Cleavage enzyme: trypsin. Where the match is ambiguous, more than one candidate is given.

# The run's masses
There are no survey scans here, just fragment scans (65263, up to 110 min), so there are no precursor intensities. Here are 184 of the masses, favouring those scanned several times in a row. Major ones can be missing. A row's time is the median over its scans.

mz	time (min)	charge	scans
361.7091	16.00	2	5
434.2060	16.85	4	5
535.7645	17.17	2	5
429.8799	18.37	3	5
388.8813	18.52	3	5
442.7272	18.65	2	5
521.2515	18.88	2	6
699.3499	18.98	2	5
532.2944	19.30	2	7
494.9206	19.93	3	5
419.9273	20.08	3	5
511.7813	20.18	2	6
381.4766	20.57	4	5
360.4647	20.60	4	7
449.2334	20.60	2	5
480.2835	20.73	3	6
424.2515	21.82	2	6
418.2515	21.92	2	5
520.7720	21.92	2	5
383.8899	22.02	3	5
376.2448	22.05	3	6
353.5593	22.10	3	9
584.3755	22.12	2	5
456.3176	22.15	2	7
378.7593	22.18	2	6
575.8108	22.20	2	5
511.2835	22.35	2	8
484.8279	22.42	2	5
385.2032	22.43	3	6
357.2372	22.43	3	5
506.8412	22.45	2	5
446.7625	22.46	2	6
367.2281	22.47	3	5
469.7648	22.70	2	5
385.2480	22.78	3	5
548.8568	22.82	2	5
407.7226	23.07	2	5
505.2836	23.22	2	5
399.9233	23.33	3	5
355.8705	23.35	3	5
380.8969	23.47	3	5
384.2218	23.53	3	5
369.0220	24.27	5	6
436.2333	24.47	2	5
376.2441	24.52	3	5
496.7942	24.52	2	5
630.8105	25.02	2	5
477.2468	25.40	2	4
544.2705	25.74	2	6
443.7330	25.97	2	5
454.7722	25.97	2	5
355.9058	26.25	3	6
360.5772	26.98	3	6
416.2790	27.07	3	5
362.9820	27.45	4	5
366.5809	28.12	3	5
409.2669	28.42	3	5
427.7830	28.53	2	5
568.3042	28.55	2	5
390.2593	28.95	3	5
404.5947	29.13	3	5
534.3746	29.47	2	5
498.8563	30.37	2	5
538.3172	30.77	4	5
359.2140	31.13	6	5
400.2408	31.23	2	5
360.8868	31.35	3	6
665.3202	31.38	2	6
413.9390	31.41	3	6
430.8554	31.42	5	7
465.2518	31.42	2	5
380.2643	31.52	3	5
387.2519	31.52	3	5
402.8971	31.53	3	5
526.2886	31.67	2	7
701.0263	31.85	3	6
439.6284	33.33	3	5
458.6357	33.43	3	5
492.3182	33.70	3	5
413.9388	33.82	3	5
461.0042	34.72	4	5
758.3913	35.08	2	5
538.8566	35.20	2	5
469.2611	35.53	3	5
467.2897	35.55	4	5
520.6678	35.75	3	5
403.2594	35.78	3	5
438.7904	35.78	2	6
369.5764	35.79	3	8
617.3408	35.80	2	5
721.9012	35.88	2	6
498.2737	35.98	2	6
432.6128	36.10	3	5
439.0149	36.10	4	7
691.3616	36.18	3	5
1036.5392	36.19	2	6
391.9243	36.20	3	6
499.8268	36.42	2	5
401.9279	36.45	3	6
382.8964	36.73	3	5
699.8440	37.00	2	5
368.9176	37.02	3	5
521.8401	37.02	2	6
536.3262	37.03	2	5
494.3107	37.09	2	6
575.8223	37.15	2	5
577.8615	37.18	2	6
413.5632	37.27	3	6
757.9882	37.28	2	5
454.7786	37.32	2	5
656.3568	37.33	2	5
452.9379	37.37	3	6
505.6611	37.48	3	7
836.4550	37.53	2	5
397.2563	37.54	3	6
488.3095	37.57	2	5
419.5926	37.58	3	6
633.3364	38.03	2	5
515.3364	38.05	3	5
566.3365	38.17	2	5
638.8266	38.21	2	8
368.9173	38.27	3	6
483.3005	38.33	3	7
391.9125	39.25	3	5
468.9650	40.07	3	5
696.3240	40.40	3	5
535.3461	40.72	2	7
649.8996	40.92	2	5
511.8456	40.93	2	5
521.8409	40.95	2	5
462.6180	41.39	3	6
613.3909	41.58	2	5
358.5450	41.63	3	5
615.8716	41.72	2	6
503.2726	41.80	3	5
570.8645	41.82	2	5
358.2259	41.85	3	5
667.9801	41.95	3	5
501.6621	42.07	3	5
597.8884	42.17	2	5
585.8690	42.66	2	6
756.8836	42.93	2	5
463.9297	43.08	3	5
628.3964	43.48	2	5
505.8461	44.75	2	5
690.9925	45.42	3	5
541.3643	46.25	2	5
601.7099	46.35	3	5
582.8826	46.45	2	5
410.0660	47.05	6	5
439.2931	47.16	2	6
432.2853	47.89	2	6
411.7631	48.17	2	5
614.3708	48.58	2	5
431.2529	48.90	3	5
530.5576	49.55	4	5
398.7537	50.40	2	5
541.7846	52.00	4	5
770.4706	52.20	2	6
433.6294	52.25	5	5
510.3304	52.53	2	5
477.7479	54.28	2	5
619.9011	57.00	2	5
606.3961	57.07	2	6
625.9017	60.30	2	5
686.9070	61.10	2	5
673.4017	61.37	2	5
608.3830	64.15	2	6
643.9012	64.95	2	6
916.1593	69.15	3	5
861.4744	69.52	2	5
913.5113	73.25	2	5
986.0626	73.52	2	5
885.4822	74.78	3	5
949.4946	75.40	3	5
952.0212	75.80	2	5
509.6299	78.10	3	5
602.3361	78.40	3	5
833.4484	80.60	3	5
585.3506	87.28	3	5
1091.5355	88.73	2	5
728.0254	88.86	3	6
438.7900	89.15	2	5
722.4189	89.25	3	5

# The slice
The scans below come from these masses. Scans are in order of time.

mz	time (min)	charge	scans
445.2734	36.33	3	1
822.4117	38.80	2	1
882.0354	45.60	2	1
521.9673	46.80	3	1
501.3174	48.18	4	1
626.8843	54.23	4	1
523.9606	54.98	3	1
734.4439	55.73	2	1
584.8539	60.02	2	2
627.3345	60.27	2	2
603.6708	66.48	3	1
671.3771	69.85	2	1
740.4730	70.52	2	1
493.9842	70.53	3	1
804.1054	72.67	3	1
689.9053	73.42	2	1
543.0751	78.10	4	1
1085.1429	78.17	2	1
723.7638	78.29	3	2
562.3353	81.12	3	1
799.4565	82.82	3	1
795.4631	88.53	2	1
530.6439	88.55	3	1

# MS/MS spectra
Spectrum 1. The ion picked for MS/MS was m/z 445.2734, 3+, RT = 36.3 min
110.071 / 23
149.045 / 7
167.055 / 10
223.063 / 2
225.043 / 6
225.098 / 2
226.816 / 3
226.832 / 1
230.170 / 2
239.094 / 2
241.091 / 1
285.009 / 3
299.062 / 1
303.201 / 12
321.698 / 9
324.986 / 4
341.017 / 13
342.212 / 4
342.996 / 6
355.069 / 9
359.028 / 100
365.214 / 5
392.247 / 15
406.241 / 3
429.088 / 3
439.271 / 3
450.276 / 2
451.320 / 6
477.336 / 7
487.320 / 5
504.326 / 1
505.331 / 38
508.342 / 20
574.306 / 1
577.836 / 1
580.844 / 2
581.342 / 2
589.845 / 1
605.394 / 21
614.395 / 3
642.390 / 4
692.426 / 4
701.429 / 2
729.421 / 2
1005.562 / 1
Annotated peaks: 451.320 = y(1) +K[TMTpro]; 508.342 = y(2) +G; 605.394 = y(3) +P; 303.201 = y(3)(2+); 692.426 = y(4) +S; 392.247 = b(1) +[TMTpro]-S; 505.331 = b(2) +L; 642.390 = b(3) +H; 321.698 = b(3)(2+); 729.421 = b(4) +S; 365.214 = b(4)(2+); 406.241 = y(5)-H2O(2+); 487.320 = b(2)-H2O; 477.336 = a(2); 614.395 = a(3); 701.429 = a(4); 439.271 = p-H2O(3+); 225.098 = int HS; 110.071 = imm(H)
Sequence: [TMTpro]-SLHSPGK[TMTpro]
Match confidence: 99%
Close rivals: nothing close

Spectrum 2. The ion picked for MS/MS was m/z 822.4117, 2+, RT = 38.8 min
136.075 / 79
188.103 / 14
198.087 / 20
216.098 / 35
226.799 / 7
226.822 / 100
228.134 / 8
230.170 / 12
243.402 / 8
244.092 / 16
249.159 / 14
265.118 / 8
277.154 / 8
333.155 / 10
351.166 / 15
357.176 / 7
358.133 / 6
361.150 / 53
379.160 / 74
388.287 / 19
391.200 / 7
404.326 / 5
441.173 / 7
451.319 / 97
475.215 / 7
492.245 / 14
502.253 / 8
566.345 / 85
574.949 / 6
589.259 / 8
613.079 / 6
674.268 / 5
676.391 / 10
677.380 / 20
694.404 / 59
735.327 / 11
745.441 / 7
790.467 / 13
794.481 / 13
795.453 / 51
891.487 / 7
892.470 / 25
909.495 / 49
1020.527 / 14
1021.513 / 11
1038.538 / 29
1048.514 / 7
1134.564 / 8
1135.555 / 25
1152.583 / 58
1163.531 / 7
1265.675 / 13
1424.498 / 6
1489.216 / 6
Annotated peaks: 451.319 = y(1) +K[TMTpro]; 566.345 = y(2) +D; 694.404 = y(3) +Q; 795.453 = y(4) +T; 909.495 = y(5) +N; 1038.538 = y(6) +E; 1152.583 = y(7) +N; 1265.675 = y(8) +L; 216.098 = b(2) +NT; 379.160 = b(3) +Y; 492.245 = b(4) +L; 735.327 = b(6) +NE; 676.391 = y(3)-H2O; 677.380 = y(3)-NH3; 891.487 = y(5)-H2O; 892.470 = y(5)-NH3; 1020.527 = y(6)-H2O; 1021.513 = y(6)-NH3; 1134.564 = y(7)-H2O; 1135.555 = y(7)-NH3; 198.087 = b(2)-H2O; 361.150 = b(3)-H2O; 475.215 = b(4)-NH3; 589.259 = b(5)-NH3; 188.103 = a(2); 351.166 = a(3); 228.134 = int LN; 244.092 = int NE; 249.159 = int YL-CO; 265.118 = int TY; 277.154 = int YL; 357.176 = int LNE; 358.133 = int NEN; 391.200 = int YLN; 136.075 = imm(Y)
Sequence: NTYLNENTQDK[TMTpro]
Match confidence: 99%
Close rivals: nothing close

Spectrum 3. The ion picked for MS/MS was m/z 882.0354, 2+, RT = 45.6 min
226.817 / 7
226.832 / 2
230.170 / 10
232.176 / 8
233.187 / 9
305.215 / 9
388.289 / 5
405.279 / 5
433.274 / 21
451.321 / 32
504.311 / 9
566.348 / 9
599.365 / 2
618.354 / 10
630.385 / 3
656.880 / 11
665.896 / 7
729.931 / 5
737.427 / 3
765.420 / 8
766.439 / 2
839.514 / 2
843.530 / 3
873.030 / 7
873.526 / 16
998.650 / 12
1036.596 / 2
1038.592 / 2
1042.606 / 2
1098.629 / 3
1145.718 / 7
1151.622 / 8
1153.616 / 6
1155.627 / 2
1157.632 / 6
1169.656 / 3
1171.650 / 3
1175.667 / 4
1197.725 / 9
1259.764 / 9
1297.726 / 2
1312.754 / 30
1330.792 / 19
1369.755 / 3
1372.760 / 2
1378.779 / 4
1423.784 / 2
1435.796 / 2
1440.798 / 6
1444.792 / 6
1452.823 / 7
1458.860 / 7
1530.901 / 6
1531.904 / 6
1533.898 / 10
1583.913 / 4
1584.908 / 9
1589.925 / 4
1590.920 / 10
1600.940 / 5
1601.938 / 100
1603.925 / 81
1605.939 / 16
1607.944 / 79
Annotated peaks: 451.321 = y(1) +K[TMTpro]; 566.348 = y(2) +D; 998.650 = y(3) +K[TMTpro]; 1145.718 = y(4) +F; 1259.764 = y(5) +N; 630.385 = y(5)(2+); 1330.792 = y(6) +A; 433.274 = b(1) +[TMTpro]-Q; 504.311 = b(2) +A; 618.354 = b(3) +N; 765.420 = b(4) +F; 1197.725 = b(5) +K[TMTpro]; 599.365 = b(5)(2+); 1312.754 = b(6) +D; 656.880 = b(6)(2+); 405.279 = a(1); 737.427 = a(4); 873.030 = p-H2O(2+); 873.526 = p-NH3(2+); 305.215 = tag ion
Sequence: [TMTpro]-QANFK[TMTpro]DK[TMTpro]
Match confidence: 99%
Close rivals: nothing close

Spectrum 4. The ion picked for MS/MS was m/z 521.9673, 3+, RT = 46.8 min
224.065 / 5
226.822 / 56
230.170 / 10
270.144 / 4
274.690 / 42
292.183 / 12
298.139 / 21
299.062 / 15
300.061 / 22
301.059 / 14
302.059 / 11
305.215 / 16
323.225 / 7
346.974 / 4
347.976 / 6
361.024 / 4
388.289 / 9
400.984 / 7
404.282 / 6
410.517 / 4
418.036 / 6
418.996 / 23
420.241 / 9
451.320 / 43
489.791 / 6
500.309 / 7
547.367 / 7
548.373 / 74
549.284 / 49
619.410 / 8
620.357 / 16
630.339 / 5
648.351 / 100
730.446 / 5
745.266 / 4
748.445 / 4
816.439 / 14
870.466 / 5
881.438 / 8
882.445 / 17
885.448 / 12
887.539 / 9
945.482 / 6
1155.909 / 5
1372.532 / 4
Annotated peaks: 451.320 = y(1) +K[TMTpro]; 548.373 = y(2) +P; 274.690 = y(2)(2+); 619.410 = y(3) +A; 748.445 = y(4) +E; 420.241 = b(1) +[TMTpro]-D; 549.284 = b(2) +E; 648.351 = b(3) +V; 816.439 = b(5) +PA; 945.482 = b(6) +E; 730.446 = y(4)-H2O; 630.339 = b(3)-H2O; 620.357 = a(3); 298.139 = int PAE; 305.215 = tag ion
Sequence: [TMTpro]-DEVPAEAPK[TMTpro]
Match confidence: 99%
Close rivals: nothing close

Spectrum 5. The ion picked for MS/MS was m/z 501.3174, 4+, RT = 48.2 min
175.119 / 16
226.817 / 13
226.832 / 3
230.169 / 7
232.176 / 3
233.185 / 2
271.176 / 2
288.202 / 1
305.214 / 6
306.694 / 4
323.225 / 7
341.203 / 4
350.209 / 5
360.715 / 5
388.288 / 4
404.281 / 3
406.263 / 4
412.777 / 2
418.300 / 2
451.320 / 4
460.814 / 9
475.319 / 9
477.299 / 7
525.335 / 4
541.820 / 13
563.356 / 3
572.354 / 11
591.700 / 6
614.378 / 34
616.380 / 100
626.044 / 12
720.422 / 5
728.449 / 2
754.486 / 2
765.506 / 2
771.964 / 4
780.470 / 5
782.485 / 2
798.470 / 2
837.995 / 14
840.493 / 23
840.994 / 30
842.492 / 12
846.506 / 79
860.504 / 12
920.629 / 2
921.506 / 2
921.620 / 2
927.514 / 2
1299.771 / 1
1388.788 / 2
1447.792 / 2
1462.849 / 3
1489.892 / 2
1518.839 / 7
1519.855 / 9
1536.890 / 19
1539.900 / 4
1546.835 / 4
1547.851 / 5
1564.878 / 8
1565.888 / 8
Annotated peaks: 175.119 = y(1) +R; 288.202 = y(2) +I; 460.814 = y(5)(2+) +LSK[TMTpro]; 525.335 = y(6)(2+) +E; 412.777 = b(2)(2+) +[TMTpro]-SK[TMTpro]; 477.299 = b(3)(2+) +E; 541.820 = b(4)(2+) +E; 572.354 = b(7)(3+) +LSK[TMTpro]; 271.176 = y(2)-NH3; 305.214 = tag ion
Sequence: [TMTpro]-SK[TMTpro]EELSK[TMTpro]IR
Match confidence: 90%
Close rivals: nothing close

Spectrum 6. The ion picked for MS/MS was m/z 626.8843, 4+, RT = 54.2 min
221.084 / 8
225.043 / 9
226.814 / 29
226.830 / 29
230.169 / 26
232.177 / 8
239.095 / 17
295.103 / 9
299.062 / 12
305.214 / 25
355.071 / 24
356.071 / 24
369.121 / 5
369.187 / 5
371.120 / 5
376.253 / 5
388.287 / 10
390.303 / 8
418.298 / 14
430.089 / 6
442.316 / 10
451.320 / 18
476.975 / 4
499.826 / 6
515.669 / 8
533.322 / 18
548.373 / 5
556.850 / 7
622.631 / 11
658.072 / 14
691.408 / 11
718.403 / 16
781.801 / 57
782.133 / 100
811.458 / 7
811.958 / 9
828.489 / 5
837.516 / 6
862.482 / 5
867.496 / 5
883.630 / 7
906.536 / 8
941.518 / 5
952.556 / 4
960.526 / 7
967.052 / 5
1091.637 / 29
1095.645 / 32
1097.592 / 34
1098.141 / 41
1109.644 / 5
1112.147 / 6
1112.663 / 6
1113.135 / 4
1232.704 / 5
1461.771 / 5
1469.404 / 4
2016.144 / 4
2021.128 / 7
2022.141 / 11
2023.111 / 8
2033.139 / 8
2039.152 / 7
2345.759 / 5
Annotated peaks: 451.320 = y(1) +K[TMTpro]; 883.630 = y(2) +K[TMTpro]; 442.316 = y(2)(2+); 499.826 = y(3)(2+) +D; 556.850 = y(4)(2+) +N; 515.669 = y(5)(3+) +K[TMTpro]; 837.516 = y(6)(2+) +E; 658.072 = y(9)(3+) +NAL; 418.298 = b(1) +[TMTpro]-I; 533.322 = b(2) +D; 718.403 = b(4) +NA; 960.526 = b(6) +LE; 811.458 = b(9)(2+) +K[TMTpro]ND; 1095.645 = y(4)-NH3; 390.303 = a(1); 622.631 = p-NH3(4+); 305.214 = tag ion; 811.958 = b(9)(2+) isotope
Sequence: [TMTpro]-IDNALEK[TMTpro]NDK[TMTpro]K[TMTpro]
Match confidence: 99%
Close rivals: nothing close

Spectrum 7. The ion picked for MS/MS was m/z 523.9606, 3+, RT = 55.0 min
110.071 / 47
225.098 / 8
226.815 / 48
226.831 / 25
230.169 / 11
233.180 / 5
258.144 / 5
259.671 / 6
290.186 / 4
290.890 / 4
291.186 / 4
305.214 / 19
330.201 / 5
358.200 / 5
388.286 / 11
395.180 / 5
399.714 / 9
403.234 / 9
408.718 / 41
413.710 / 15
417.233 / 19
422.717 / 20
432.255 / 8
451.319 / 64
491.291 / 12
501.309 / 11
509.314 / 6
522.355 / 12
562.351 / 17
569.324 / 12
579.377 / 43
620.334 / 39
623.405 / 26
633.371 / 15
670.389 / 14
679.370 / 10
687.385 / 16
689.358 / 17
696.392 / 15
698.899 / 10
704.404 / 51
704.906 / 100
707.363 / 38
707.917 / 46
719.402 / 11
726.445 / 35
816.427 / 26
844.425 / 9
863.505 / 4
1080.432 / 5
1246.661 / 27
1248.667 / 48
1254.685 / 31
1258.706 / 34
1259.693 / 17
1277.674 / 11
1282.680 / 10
Annotated peaks: 451.319 = y(1) +K[TMTpro]; 579.377 = y(2) +Q; 726.445 = y(3) +F; 863.505 = y(4) +H; 432.255 = y(4)(2+); 491.291 = b(1) +[TMTpro]-W; 620.334 = b(2) +E; 707.363 = b(3) +S; 844.425 = b(4) +H; 422.717 = b(4)(2+); 562.351 = y(2)-NH3; 689.358 = b(3)-H2O; 413.710 = b(4)-H2O(2+); 679.370 = a(3); 816.427 = a(4); 110.071 = imm(H); 305.214 = tag ion
Sequence: [TMTpro]-WESHFQK[TMTpro]
Match confidence: 99%
Close rivals: nothing close

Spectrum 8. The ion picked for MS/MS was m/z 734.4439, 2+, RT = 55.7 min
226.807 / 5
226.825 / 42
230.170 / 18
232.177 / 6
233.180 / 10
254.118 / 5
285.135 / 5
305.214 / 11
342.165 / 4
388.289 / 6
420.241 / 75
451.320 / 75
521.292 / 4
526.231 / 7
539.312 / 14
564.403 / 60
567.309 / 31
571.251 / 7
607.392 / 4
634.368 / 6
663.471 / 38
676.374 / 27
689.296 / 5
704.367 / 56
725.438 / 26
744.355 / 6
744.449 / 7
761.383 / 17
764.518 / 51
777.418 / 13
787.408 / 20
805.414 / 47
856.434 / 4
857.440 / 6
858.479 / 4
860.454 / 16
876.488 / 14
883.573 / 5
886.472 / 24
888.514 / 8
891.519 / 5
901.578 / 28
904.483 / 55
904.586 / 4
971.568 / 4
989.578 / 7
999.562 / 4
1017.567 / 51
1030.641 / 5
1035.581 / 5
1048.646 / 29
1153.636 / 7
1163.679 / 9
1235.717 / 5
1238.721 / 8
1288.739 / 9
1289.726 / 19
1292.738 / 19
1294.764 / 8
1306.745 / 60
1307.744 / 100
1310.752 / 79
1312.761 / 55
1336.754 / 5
Annotated peaks: 451.320 = y(1) +K[TMTpro]; 564.403 = y(2) +I; 663.471 = y(3) +V; 764.518 = y(4) +T; 901.578 = y(5) +H; 1048.646 = y(6) +F; 420.241 = b(1) +[TMTpro]-D; 567.309 = b(2) +F; 704.367 = b(3) +H; 805.414 = b(4) +T; 904.483 = b(5) +V; 1017.567 = b(6) +I; 883.573 = y(5)-H2O; 1030.641 = y(6)-H2O; 787.408 = b(4)-H2O; 886.472 = b(5)-H2O; 999.562 = b(6)-H2O; 539.312 = a(2); 676.374 = a(3); 777.418 = a(4); 876.488 = a(5); 989.578 = a(6); 725.438 = p-H2O(2+); 285.135 = int FH; 305.214 = tag ion
Sequence: [TMTpro]-DFHTVIK[TMTpro]
Match confidence: 99%
Close rivals: nothing close

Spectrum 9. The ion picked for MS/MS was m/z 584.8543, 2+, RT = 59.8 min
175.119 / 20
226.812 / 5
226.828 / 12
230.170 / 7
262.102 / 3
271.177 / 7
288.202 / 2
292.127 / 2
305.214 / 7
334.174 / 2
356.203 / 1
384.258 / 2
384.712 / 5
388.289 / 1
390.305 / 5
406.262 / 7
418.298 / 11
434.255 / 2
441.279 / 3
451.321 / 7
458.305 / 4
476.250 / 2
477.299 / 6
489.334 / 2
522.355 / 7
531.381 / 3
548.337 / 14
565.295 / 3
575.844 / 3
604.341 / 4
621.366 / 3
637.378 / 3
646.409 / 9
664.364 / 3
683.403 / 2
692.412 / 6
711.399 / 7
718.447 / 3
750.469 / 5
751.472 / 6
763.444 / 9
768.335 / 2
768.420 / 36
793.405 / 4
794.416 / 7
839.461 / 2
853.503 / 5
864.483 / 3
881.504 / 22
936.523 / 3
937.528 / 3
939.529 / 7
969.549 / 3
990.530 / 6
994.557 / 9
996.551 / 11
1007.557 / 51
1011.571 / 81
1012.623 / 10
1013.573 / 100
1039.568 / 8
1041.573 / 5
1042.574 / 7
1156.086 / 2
Annotated peaks: 175.119 = y(1) +R; 288.202 = y(2) +L; 458.305 = y(4) +GL; 621.366 = y(5) +Y; 692.412 = y(6) +A; 763.444 = y(7) +A; 406.262 = b(1) +[TMTpro]-T; 477.299 = b(2) +A; 548.337 = b(3) +A; 711.399 = b(4) +Y; 768.420 = b(5) +G; 881.504 = b(6) +L; 271.177 = y(2)-NH3; 384.258 = y(3)-NH3; 441.279 = y(4)-NH3; 604.341 = y(5)-NH3; 683.403 = a(4); 575.844 = p-H2O(2+); 292.127 = int AYG; 334.174 = int YGL; 305.214 = tag ion
Sequence: [TMTpro]-TAAYGLLR
Match confidence: 99%
Close rivals: nothing close

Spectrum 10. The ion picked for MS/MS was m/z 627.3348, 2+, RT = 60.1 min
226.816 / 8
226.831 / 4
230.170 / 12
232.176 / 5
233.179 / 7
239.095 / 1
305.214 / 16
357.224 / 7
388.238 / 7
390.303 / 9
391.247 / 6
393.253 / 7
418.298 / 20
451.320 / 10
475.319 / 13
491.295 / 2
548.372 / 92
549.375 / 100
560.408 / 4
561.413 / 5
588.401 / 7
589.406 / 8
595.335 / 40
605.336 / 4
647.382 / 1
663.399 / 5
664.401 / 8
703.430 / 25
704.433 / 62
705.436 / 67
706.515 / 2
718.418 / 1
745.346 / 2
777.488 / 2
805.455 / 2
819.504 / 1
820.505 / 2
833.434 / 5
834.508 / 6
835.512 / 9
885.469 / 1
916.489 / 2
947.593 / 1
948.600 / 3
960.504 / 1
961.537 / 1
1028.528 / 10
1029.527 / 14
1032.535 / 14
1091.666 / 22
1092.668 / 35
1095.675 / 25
Annotated peaks: 491.295 = b(1) +[TMTpro]-W; 605.336 = b(2) +N; 718.418 = b(3) +I; 833.434 = b(4) +D; 357.224 = y(3)-CH4SO; 916.489 = b(5)-CH4SO; 805.455 = a(4); 595.335 = p-CH4SO(2+); 305.214 = tag ion
Sequence: [TMTpro]-WNIDM[Oxidation]VR
Match confidence: 90%
Close rivals: nothing close

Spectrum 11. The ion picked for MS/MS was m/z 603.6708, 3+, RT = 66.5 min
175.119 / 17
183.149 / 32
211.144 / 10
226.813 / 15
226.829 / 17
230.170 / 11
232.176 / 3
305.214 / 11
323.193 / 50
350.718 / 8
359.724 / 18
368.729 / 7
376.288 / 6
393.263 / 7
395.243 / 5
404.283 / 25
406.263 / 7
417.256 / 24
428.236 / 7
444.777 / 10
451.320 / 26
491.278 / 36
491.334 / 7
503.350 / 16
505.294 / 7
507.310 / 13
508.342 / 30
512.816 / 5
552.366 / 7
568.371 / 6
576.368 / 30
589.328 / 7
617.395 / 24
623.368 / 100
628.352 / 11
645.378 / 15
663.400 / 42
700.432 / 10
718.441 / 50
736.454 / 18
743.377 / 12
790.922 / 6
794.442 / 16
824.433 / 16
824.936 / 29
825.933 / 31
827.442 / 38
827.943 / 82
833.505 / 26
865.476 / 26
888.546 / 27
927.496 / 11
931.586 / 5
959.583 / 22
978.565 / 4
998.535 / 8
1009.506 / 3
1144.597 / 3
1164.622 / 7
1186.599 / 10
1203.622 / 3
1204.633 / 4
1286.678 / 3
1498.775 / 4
Annotated peaks: 175.119 = y(1) +R; 645.378 = y(5); 323.193 = y(5)(2+); 1203.622 = y(11); 406.263 = b(1) +[TMTpro]-T; 507.310 = b(2) +T; 663.400 = b(4) +VG; 794.442 = b(5) +M; 865.476 = b(6) +A; 978.565 = b(7) +L; 1164.622 = b(9) +AD; 428.236 = y(3)-NH3; 628.352 = y(5)-NH3; 743.377 = y(6)-NH3; 927.496 = y(8)-NH3; 998.535 = y(9)-NH3; 1186.599 = y(11)-NH3; 305.214 = tag ion; 1204.633 = y(11) isotope
Sequence: [TMTpro]-TTVGMALADSLNRR
Match confidence: 99%
Close rivals: nothing close

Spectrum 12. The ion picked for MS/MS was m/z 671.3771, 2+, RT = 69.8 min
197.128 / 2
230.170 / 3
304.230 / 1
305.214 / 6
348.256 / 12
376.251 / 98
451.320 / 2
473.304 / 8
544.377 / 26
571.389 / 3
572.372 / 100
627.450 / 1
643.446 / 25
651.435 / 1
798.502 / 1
Annotated peaks: 451.320 = y(1) +K[TMTpro]; 651.435 = y(3) +SI; 798.502 = y(4) +F; 305.214 = tag ion
Sequence: NNPAFFSIK[TMTpro]
Match confidence: 80%
Close rivals: nothing close

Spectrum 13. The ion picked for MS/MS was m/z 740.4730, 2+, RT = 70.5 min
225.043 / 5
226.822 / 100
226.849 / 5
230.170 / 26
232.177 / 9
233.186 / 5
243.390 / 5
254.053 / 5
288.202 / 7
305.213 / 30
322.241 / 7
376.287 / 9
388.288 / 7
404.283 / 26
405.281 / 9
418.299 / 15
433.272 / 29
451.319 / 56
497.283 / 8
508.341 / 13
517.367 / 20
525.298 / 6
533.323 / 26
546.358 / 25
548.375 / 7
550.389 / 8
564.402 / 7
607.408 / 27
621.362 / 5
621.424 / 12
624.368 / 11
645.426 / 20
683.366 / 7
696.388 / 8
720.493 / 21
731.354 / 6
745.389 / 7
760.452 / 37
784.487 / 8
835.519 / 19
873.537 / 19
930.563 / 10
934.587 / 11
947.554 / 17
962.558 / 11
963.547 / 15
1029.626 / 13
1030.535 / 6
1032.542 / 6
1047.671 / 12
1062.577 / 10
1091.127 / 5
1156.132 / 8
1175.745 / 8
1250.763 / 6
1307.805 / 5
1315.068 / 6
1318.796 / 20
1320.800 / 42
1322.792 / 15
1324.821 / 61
Annotated peaks: 451.319 = y(1) +K[TMTpro]; 550.389 = y(2) +V; 607.408 = y(3) +G; 720.493 = y(4) +L; 835.519 = y(5) +D; 934.587 = y(6) +V; 1047.671 = y(7) +L; 433.272 = b(1) +[TMTpro]-Q; 546.358 = b(2) +L; 645.426 = b(3) +V; 760.452 = b(4) +D; 873.537 = b(5) +L; 930.563 = b(6) +G; 1029.626 = b(7) +V; 405.281 = a(1); 305.213 = tag ion
Sequence: [TMTpro]-QLVDLGVK[TMTpro]
Match confidence: 99%
Close rivals: nothing close

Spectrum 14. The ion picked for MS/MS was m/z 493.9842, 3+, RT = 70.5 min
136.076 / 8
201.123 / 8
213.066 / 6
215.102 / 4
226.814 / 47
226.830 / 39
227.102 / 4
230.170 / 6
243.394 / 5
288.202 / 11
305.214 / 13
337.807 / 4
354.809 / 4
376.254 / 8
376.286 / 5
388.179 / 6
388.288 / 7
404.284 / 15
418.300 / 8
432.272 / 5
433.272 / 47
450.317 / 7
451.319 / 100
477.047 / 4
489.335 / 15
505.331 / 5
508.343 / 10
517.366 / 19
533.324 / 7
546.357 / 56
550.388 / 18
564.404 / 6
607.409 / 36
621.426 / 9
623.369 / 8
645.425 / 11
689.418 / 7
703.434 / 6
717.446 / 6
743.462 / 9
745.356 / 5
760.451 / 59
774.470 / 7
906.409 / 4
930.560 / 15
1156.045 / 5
Same neutral mass as scan 13, at another charge and at about the same time. The peaks in common include scan 13's b(1), b(2), b(3), b(4), b(6), y(1), y(2) and y(3).
Annotated peaks: 451.319 = y(1) +K[TMTpro]; 550.388 = y(2) +V; 607.409 = y(3) +G; 433.272 = b(1) +[TMTpro]-Q; 546.357 = b(2) +L; 645.425 = b(3) +V; 760.451 = b(4) +D; 930.560 = b(6) +LG; 215.102 = int VD; 305.214 = tag ion
Sequence: [TMTpro]-QLVDLGVK[TMTpro]
Match confidence: 99%
Close rivals: nothing close

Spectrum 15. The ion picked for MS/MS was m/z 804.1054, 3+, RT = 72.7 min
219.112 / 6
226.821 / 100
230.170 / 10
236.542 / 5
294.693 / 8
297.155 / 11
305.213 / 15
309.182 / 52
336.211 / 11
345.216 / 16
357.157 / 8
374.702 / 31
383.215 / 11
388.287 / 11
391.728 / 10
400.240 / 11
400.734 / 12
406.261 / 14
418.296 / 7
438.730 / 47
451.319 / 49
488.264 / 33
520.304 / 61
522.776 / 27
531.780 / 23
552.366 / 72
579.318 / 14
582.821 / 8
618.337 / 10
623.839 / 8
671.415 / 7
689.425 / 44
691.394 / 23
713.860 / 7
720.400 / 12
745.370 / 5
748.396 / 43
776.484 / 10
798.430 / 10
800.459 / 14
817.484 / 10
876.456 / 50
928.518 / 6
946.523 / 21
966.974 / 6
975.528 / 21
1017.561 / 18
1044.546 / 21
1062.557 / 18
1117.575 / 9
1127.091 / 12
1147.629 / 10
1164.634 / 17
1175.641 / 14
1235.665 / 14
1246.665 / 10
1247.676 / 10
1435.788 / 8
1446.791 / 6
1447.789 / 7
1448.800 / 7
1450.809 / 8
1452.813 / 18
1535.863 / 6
Annotated peaks: 451.319 = y(1) +K[TMTpro]; 552.366 = y(2) +T; 689.425 = y(3) +H; 345.216 = y(3)(2+); 817.484 = y(4) +Q; 946.523 = y(5) +E; 1017.561 = y(6) +A; 1164.634 = y(7) +F; 582.821 = y(7)(2+); 1235.665 = y(8) +A; 618.337 = y(8)(2+); 1435.788 = y(10) +SI; 406.261 = b(1) +[TMTpro]-T; 520.304 = b(3) +GG; 748.396 = b(5) +PM; 876.456 = b(6) +Q; 975.528 = b(7) +V; 1062.557 = b(8) +S; 1175.641 = b(9) +I; 1246.665 = b(10) +A; 671.415 = y(3)-H2O; 336.211 = y(3)-H2O(2+); 800.459 = y(4)-NH3; 400.240 = y(4)-H2O(2+); 400.734 = y(4)-NH3(2+); 928.518 = y(5)-H2O; 1044.546 = b(8)-H2O; 720.400 = a(5); 798.430 = p-NH3(3+); 219.112 = int AF; 357.157 = int PMQ; 305.213 = tag ion; 1247.676 = b(10) isotope
Sequence: [TMTpro]-TGGPMQVSIAFAEQHTK[TMTpro]
Match confidence: 99%
Close rivals: nothing close

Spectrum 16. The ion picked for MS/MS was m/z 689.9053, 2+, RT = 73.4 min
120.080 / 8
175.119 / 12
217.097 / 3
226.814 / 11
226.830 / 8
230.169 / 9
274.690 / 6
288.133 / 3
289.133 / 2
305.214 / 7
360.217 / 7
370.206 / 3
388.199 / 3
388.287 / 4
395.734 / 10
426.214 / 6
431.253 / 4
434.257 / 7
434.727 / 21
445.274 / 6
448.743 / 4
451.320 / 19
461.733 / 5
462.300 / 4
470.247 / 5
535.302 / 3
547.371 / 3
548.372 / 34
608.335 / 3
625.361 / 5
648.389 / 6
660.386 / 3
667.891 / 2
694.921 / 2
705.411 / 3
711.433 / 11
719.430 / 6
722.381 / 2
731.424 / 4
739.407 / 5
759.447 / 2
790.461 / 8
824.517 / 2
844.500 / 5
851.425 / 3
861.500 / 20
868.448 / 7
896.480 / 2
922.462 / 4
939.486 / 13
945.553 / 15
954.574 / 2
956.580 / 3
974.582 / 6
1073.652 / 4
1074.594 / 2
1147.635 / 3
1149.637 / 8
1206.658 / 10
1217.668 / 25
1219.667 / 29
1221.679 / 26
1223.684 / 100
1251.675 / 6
Annotated peaks: 175.119 = y(1) +R; 660.386 = y(6); 731.424 = y(7) +A; 844.500 = y(8) +L; 945.553 = y(9) +T; 434.257 = b(1) +[TMTpro]-E; 535.302 = b(2) +T; 648.389 = b(3) +L; 719.430 = b(4) +A; 790.461 = b(5) +A; 861.500 = b(6) +A; 974.582 = b(7) +I; 1073.652 = b(8) +V; 289.133 = y(2)-NH3; 388.199 = y(3)-NH3; 956.580 = b(7)-H2O; 305.214 = tag ion
Sequence: [TMTpro]-ETLAAAIVMR
Match confidence: 99%
Close rivals: nothing close

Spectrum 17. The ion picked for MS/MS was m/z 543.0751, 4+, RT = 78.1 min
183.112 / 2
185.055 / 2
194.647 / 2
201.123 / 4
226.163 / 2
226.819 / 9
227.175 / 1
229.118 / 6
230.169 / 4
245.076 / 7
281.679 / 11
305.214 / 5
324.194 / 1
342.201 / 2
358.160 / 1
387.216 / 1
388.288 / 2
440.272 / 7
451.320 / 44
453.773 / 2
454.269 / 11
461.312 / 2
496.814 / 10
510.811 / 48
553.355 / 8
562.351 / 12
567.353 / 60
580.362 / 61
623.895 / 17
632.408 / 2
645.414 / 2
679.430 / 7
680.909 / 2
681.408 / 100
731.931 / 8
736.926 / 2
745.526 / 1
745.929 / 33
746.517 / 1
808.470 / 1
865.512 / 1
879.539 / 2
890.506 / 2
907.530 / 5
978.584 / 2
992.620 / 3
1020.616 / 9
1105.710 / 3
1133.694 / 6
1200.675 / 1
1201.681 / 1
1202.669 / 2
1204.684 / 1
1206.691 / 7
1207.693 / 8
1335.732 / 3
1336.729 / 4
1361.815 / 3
Annotated peaks: 451.320 = y(1) +K[TMTpro]; 226.163 = y(1)(2+); 580.362 = y(2) +E; 679.430 = y(3) +V; 461.312 = b(1) +[TMTpro]-R; 808.470 = b(4) +PYS; 907.530 = b(5) +V; 454.269 = b(5)(2+); 1020.616 = b(6) +I; 510.811 = b(6)(2+); 1133.694 = b(7) +L; 567.353 = b(7)(2+); 623.895 = b(8)(2+) +L; 1361.815 = b(9) +D; 681.408 = b(9)(2+); 745.929 = b(10)(2+) +E; 562.351 = y(2)-H2O; 281.679 = y(2)-H2O(2+); 890.506 = b(5)-NH3; 736.926 = b(10)-H2O(2+); 879.539 = a(5); 992.620 = a(6); 1105.710 = a(7); 201.123 = int LD-CO; 227.175 = int IL; 229.118 = int LD; 245.076 = int DE; 342.201 = int LLD; 358.160 = int LDE; 305.214 = tag ion
Sequence: [TMTpro]-RPYSVILLDEVEK[TMTpro]
Match confidence: 99%
Close rivals: nothing close

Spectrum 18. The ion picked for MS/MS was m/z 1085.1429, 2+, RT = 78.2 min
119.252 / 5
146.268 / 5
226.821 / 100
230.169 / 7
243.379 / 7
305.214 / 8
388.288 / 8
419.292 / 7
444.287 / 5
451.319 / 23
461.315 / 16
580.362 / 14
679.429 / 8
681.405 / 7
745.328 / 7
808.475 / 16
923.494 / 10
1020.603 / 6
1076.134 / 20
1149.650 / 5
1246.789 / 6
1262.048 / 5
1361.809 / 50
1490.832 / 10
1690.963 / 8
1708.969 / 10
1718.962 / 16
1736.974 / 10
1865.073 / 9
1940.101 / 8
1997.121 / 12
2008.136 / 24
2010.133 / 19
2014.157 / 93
Same neutral mass as scan 17, in a different charge state and at about the same time. Recurring here: that scan's b(1), b(4), b(6), b(9), b(9)(2+), y(1), y(2) and y(3).
Annotated peaks: 451.319 = y(1) +K[TMTpro]; 580.362 = y(2) +E; 679.429 = y(3) +V; 923.494 = y(5) +DE; 1149.650 = y(7) +LL; 1708.969 = y(12); 461.315 = b(1) +[TMTpro]-R; 808.475 = b(4) +PYS; 1020.603 = b(6) +VI; 1246.789 = b(8) +LL; 1361.809 = b(9) +D; 681.405 = b(9)(2+); 1490.832 = b(10) +E; 1718.962 = b(12) +VE; 1690.963 = y(12)-H2O; 1076.134 = p-H2O(2+); 305.214 = tag ion
Sequence: [TMTpro]-RPYSVILLDEVEK[TMTpro]
Match confidence: 99%
Close rivals: nothing close

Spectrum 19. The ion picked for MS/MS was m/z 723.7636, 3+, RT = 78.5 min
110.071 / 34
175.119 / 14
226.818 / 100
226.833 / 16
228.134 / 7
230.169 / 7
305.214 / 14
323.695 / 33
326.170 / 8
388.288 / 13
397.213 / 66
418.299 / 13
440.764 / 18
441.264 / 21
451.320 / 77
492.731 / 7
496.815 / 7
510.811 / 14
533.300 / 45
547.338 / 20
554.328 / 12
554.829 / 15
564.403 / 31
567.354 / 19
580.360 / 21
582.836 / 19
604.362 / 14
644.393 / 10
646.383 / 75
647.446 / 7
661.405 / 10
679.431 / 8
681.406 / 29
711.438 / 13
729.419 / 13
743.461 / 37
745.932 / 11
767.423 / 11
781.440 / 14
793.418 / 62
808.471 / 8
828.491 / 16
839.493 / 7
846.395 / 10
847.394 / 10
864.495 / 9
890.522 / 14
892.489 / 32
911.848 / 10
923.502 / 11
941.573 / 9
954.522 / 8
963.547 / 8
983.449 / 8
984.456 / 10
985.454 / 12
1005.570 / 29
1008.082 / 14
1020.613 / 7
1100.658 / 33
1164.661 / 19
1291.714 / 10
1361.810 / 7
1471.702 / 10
Same neutral mass as scan 18, at another charge and at about the same time. Shared peaks include scan 18's b(4), b(6), b(9), b(9)(2+), y(1), y(2), y(3) and y(5).
Annotated peaks: 451.320 = y(1) +K[TMTpro]; 580.360 = y(2) +E; 679.431 = y(3) +V; 923.502 = y(5) +DE; 808.471 = b(4); 1020.613 = b(6) +VI; 510.811 = b(6)(2+); 567.354 = b(7)(2+) +L; 1361.810 = b(9) +LD; 681.406 = b(9)(2+); 745.932 = b(10)(2+) +E; 305.214 = tag ion
Sequence: [TMTpro]-RPYSVILLDEVEK[TMTpro]
Match confidence: 99%
Close rivals: nothing close
Probable co-eluting peptide: [TMTpro]-LEPVHVAGVLVSNATLHNADEIER/4 at m/z 722.64, with 175.119 = y(1); 547.338 = b(2); 644.393 = b(3); 743.461 = b(4); 846.395 = y(7); 983.449 = y(8)

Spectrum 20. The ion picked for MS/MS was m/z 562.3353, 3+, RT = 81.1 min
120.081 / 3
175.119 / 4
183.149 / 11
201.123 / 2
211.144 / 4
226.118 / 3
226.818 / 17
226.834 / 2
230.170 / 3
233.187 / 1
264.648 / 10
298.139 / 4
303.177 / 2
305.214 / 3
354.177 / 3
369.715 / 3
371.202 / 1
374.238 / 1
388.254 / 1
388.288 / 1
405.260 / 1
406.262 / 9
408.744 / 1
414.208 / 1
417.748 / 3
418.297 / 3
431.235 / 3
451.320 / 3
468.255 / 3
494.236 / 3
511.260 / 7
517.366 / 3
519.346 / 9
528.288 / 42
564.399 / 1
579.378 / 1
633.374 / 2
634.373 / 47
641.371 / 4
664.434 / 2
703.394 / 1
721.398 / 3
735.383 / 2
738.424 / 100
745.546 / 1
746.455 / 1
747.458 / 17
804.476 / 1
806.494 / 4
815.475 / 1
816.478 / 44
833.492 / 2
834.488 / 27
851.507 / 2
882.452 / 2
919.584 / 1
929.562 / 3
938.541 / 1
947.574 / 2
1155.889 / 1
Annotated peaks: 175.119 = y(1) +R; 303.177 = y(3) +GA; 431.235 = y(4) +Q; 528.288 = y(5) +P; 264.648 = y(5)(2+); 641.371 = y(6) +L; 738.424 = y(7) +P; 369.715 = y(7)(2+); 851.507 = y(8) +I; 938.541 = y(9) +S; 406.262 = b(1) +[TMTpro]-T; 519.346 = b(2) +L; 634.373 = b(3) +D; 747.458 = b(4) +L; 834.488 = b(5) +S; 947.574 = b(6) +I; 414.208 = y(4)-NH3; 511.260 = y(5)-NH3; 721.398 = y(7)-NH3; 417.748 = y(8)-NH3(2+); 816.478 = b(5)-H2O; 929.562 = b(6)-H2O; 806.494 = a(5); 183.149 = int IP-CO; 201.123 = int LS; 211.144 = int IP; 226.118 = int PQ; 354.177 = int PQGA; 305.214 = tag ion
Sequence: [TMTpro]-TLDLSIPLPQGAR
Match confidence: 99%
Close rivals: nothing close

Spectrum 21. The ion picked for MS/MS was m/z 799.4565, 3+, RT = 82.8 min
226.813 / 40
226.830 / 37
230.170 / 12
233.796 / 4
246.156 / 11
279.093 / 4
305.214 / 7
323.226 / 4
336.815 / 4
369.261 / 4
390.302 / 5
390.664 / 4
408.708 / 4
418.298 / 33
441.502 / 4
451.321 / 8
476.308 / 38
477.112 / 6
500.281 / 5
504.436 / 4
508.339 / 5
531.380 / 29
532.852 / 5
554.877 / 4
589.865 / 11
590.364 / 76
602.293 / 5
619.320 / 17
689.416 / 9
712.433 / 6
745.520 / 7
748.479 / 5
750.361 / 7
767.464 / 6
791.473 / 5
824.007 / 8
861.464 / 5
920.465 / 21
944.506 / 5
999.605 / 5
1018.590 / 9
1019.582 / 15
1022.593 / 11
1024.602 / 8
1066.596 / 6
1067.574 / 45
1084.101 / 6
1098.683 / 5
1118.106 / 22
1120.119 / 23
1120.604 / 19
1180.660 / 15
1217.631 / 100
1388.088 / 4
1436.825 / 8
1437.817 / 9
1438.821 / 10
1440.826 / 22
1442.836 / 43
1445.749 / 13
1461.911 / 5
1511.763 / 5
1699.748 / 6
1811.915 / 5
Annotated peaks: 246.156 = y(2) +AR; 619.320 = y(5) +PFQ[Deamidated]; 750.361 = y(6) +M; 920.465 = y(8) +GL; 1217.631 = y(11) +PTV; 1445.749 = y(13) +ID; 369.261 = b(1)(2+) +[TMTpro]-K[TMTpro]; 476.308 = b(3)(2+) +VD; 532.852 = b(4)(2+) +I; 590.364 = b(5)(2+) +D; 689.416 = b(7)(2+) +PT; 767.464 = b(9)(2+) +VG; 824.007 = b(10)(2+) +L; 602.293 = y(5)-NH3; 305.214 = tag ion
Sequence: [TMTpro]-K[TMTpro]VDIDPTVGLMPFQ[Deamidated]AR
Match confidence: 95%
Close rivals: nothing close

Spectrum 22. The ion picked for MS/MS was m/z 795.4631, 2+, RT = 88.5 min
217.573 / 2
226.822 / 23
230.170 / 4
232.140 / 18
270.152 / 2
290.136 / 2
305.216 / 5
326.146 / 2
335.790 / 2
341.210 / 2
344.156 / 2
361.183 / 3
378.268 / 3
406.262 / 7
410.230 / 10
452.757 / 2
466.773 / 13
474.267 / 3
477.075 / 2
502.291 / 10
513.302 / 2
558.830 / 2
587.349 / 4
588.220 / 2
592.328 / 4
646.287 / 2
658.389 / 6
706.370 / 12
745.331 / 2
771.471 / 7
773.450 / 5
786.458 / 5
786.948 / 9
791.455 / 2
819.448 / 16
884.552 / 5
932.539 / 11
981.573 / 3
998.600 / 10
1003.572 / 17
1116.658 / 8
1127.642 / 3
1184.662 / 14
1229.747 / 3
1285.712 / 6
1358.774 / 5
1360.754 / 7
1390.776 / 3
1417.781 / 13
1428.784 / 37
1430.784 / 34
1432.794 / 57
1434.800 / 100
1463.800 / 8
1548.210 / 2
Annotated peaks: 232.140 = y(2) +GR; 361.183 = y(3) +E; 474.267 = y(4) +L; 587.349 = y(5) +L; 658.389 = y(6) +A; 771.471 = y(7) +L; 884.552 = y(8) +L; 998.600 = y(9) +N; 1127.642 = y(10) +E; 1184.662 = y(11) +G; 406.262 = b(1) +[TMTpro]-T; 592.328 = b(3) +GE; 706.370 = b(4) +N; 819.448 = b(5) +L; 932.539 = b(6) +L; 1003.572 = b(7) +A; 1116.658 = b(8) +L; 1229.747 = b(9) +L; 1358.774 = b(10) +E; 344.156 = y(3)-NH3; 981.573 = y(9)-NH3; 378.268 = a(1); 791.455 = a(5); 786.458 = p-H2O(2+); 786.948 = p-NH3(2+); 305.216 = tag ion
Sequence: [TMTpro]-TGENLLALLEGR
Match confidence: 99%
Close rivals: nothing close

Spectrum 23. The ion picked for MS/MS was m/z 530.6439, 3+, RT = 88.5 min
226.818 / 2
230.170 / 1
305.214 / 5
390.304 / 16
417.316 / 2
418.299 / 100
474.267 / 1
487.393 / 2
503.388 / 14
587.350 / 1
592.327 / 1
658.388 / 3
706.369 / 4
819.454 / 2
The same neutral mass as scan 22, at another charge and at about the same time. Shared peaks include scan 22's b(3), b(4), b(5), y(4), y(5) and y(6).
Annotated peaks: 474.267 = y(4); 587.350 = y(5) +L; 658.388 = y(6) +A; 592.327 = b(3) +[TMTpro]-TGE; 706.369 = b(4) +N; 819.454 = b(5) +L; 305.214 = tag ion
Sequence: [TMTpro]-TGENLLALLEGR
Match confidence: 90%
Close rivals: nothing close

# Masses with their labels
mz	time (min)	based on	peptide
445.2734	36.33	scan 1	[TMTpro]-SLHSPGK[TMTpro]
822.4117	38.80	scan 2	NTYLNENTQDK[TMTpro]
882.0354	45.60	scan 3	[TMTpro]-QANFK[TMTpro]DK[TMTpro]
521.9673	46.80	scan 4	[TMTpro]-DEVPAEAPK[TMTpro]
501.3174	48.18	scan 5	[TMTpro]-SK[TMTpro]EELSK[TMTpro]IR
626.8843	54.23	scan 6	[TMTpro]-IDNALEK[TMTpro]NDK[TMTpro]K[TMTpro]
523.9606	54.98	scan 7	[TMTpro]-WESHFQK[TMTpro]
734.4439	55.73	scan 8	[TMTpro]-DFHTVIK[TMTpro]
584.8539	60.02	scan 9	[TMTpro]-TAAYGLLR
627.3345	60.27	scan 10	[TMTpro]-WNIDM[Oxidation]VR
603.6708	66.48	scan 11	[TMTpro]-TTVGMALADSLNRR
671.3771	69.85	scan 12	NNPAFFSIK[TMTpro] (uncertain)
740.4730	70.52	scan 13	[TMTpro]-QLVDLGVK[TMTpro]
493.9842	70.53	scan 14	[TMTpro]-QLVDLGVK[TMTpro]
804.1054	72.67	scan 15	[TMTpro]-TGGPMQVSIAFAEQHTK[TMTpro]
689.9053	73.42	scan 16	[TMTpro]-ETLAAAIVMR
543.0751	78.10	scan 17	[TMTpro]-RPYSVILLDEVEK[TMTpro]
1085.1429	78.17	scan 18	[TMTpro]-RPYSVILLDEVEK[TMTpro]
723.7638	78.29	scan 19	[TMTpro]-RPYSVILLDEVEK[TMTpro]
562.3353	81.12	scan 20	[TMTpro]-TLDLSIPLPQGAR
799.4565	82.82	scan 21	[TMTpro]-K[TMTpro]VDIDPTVGLMPFQ[Deamidated]AR
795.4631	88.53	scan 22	[TMTpro]-TGENLLALLEGR
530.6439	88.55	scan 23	[TMTpro]-TGENLLALLEGR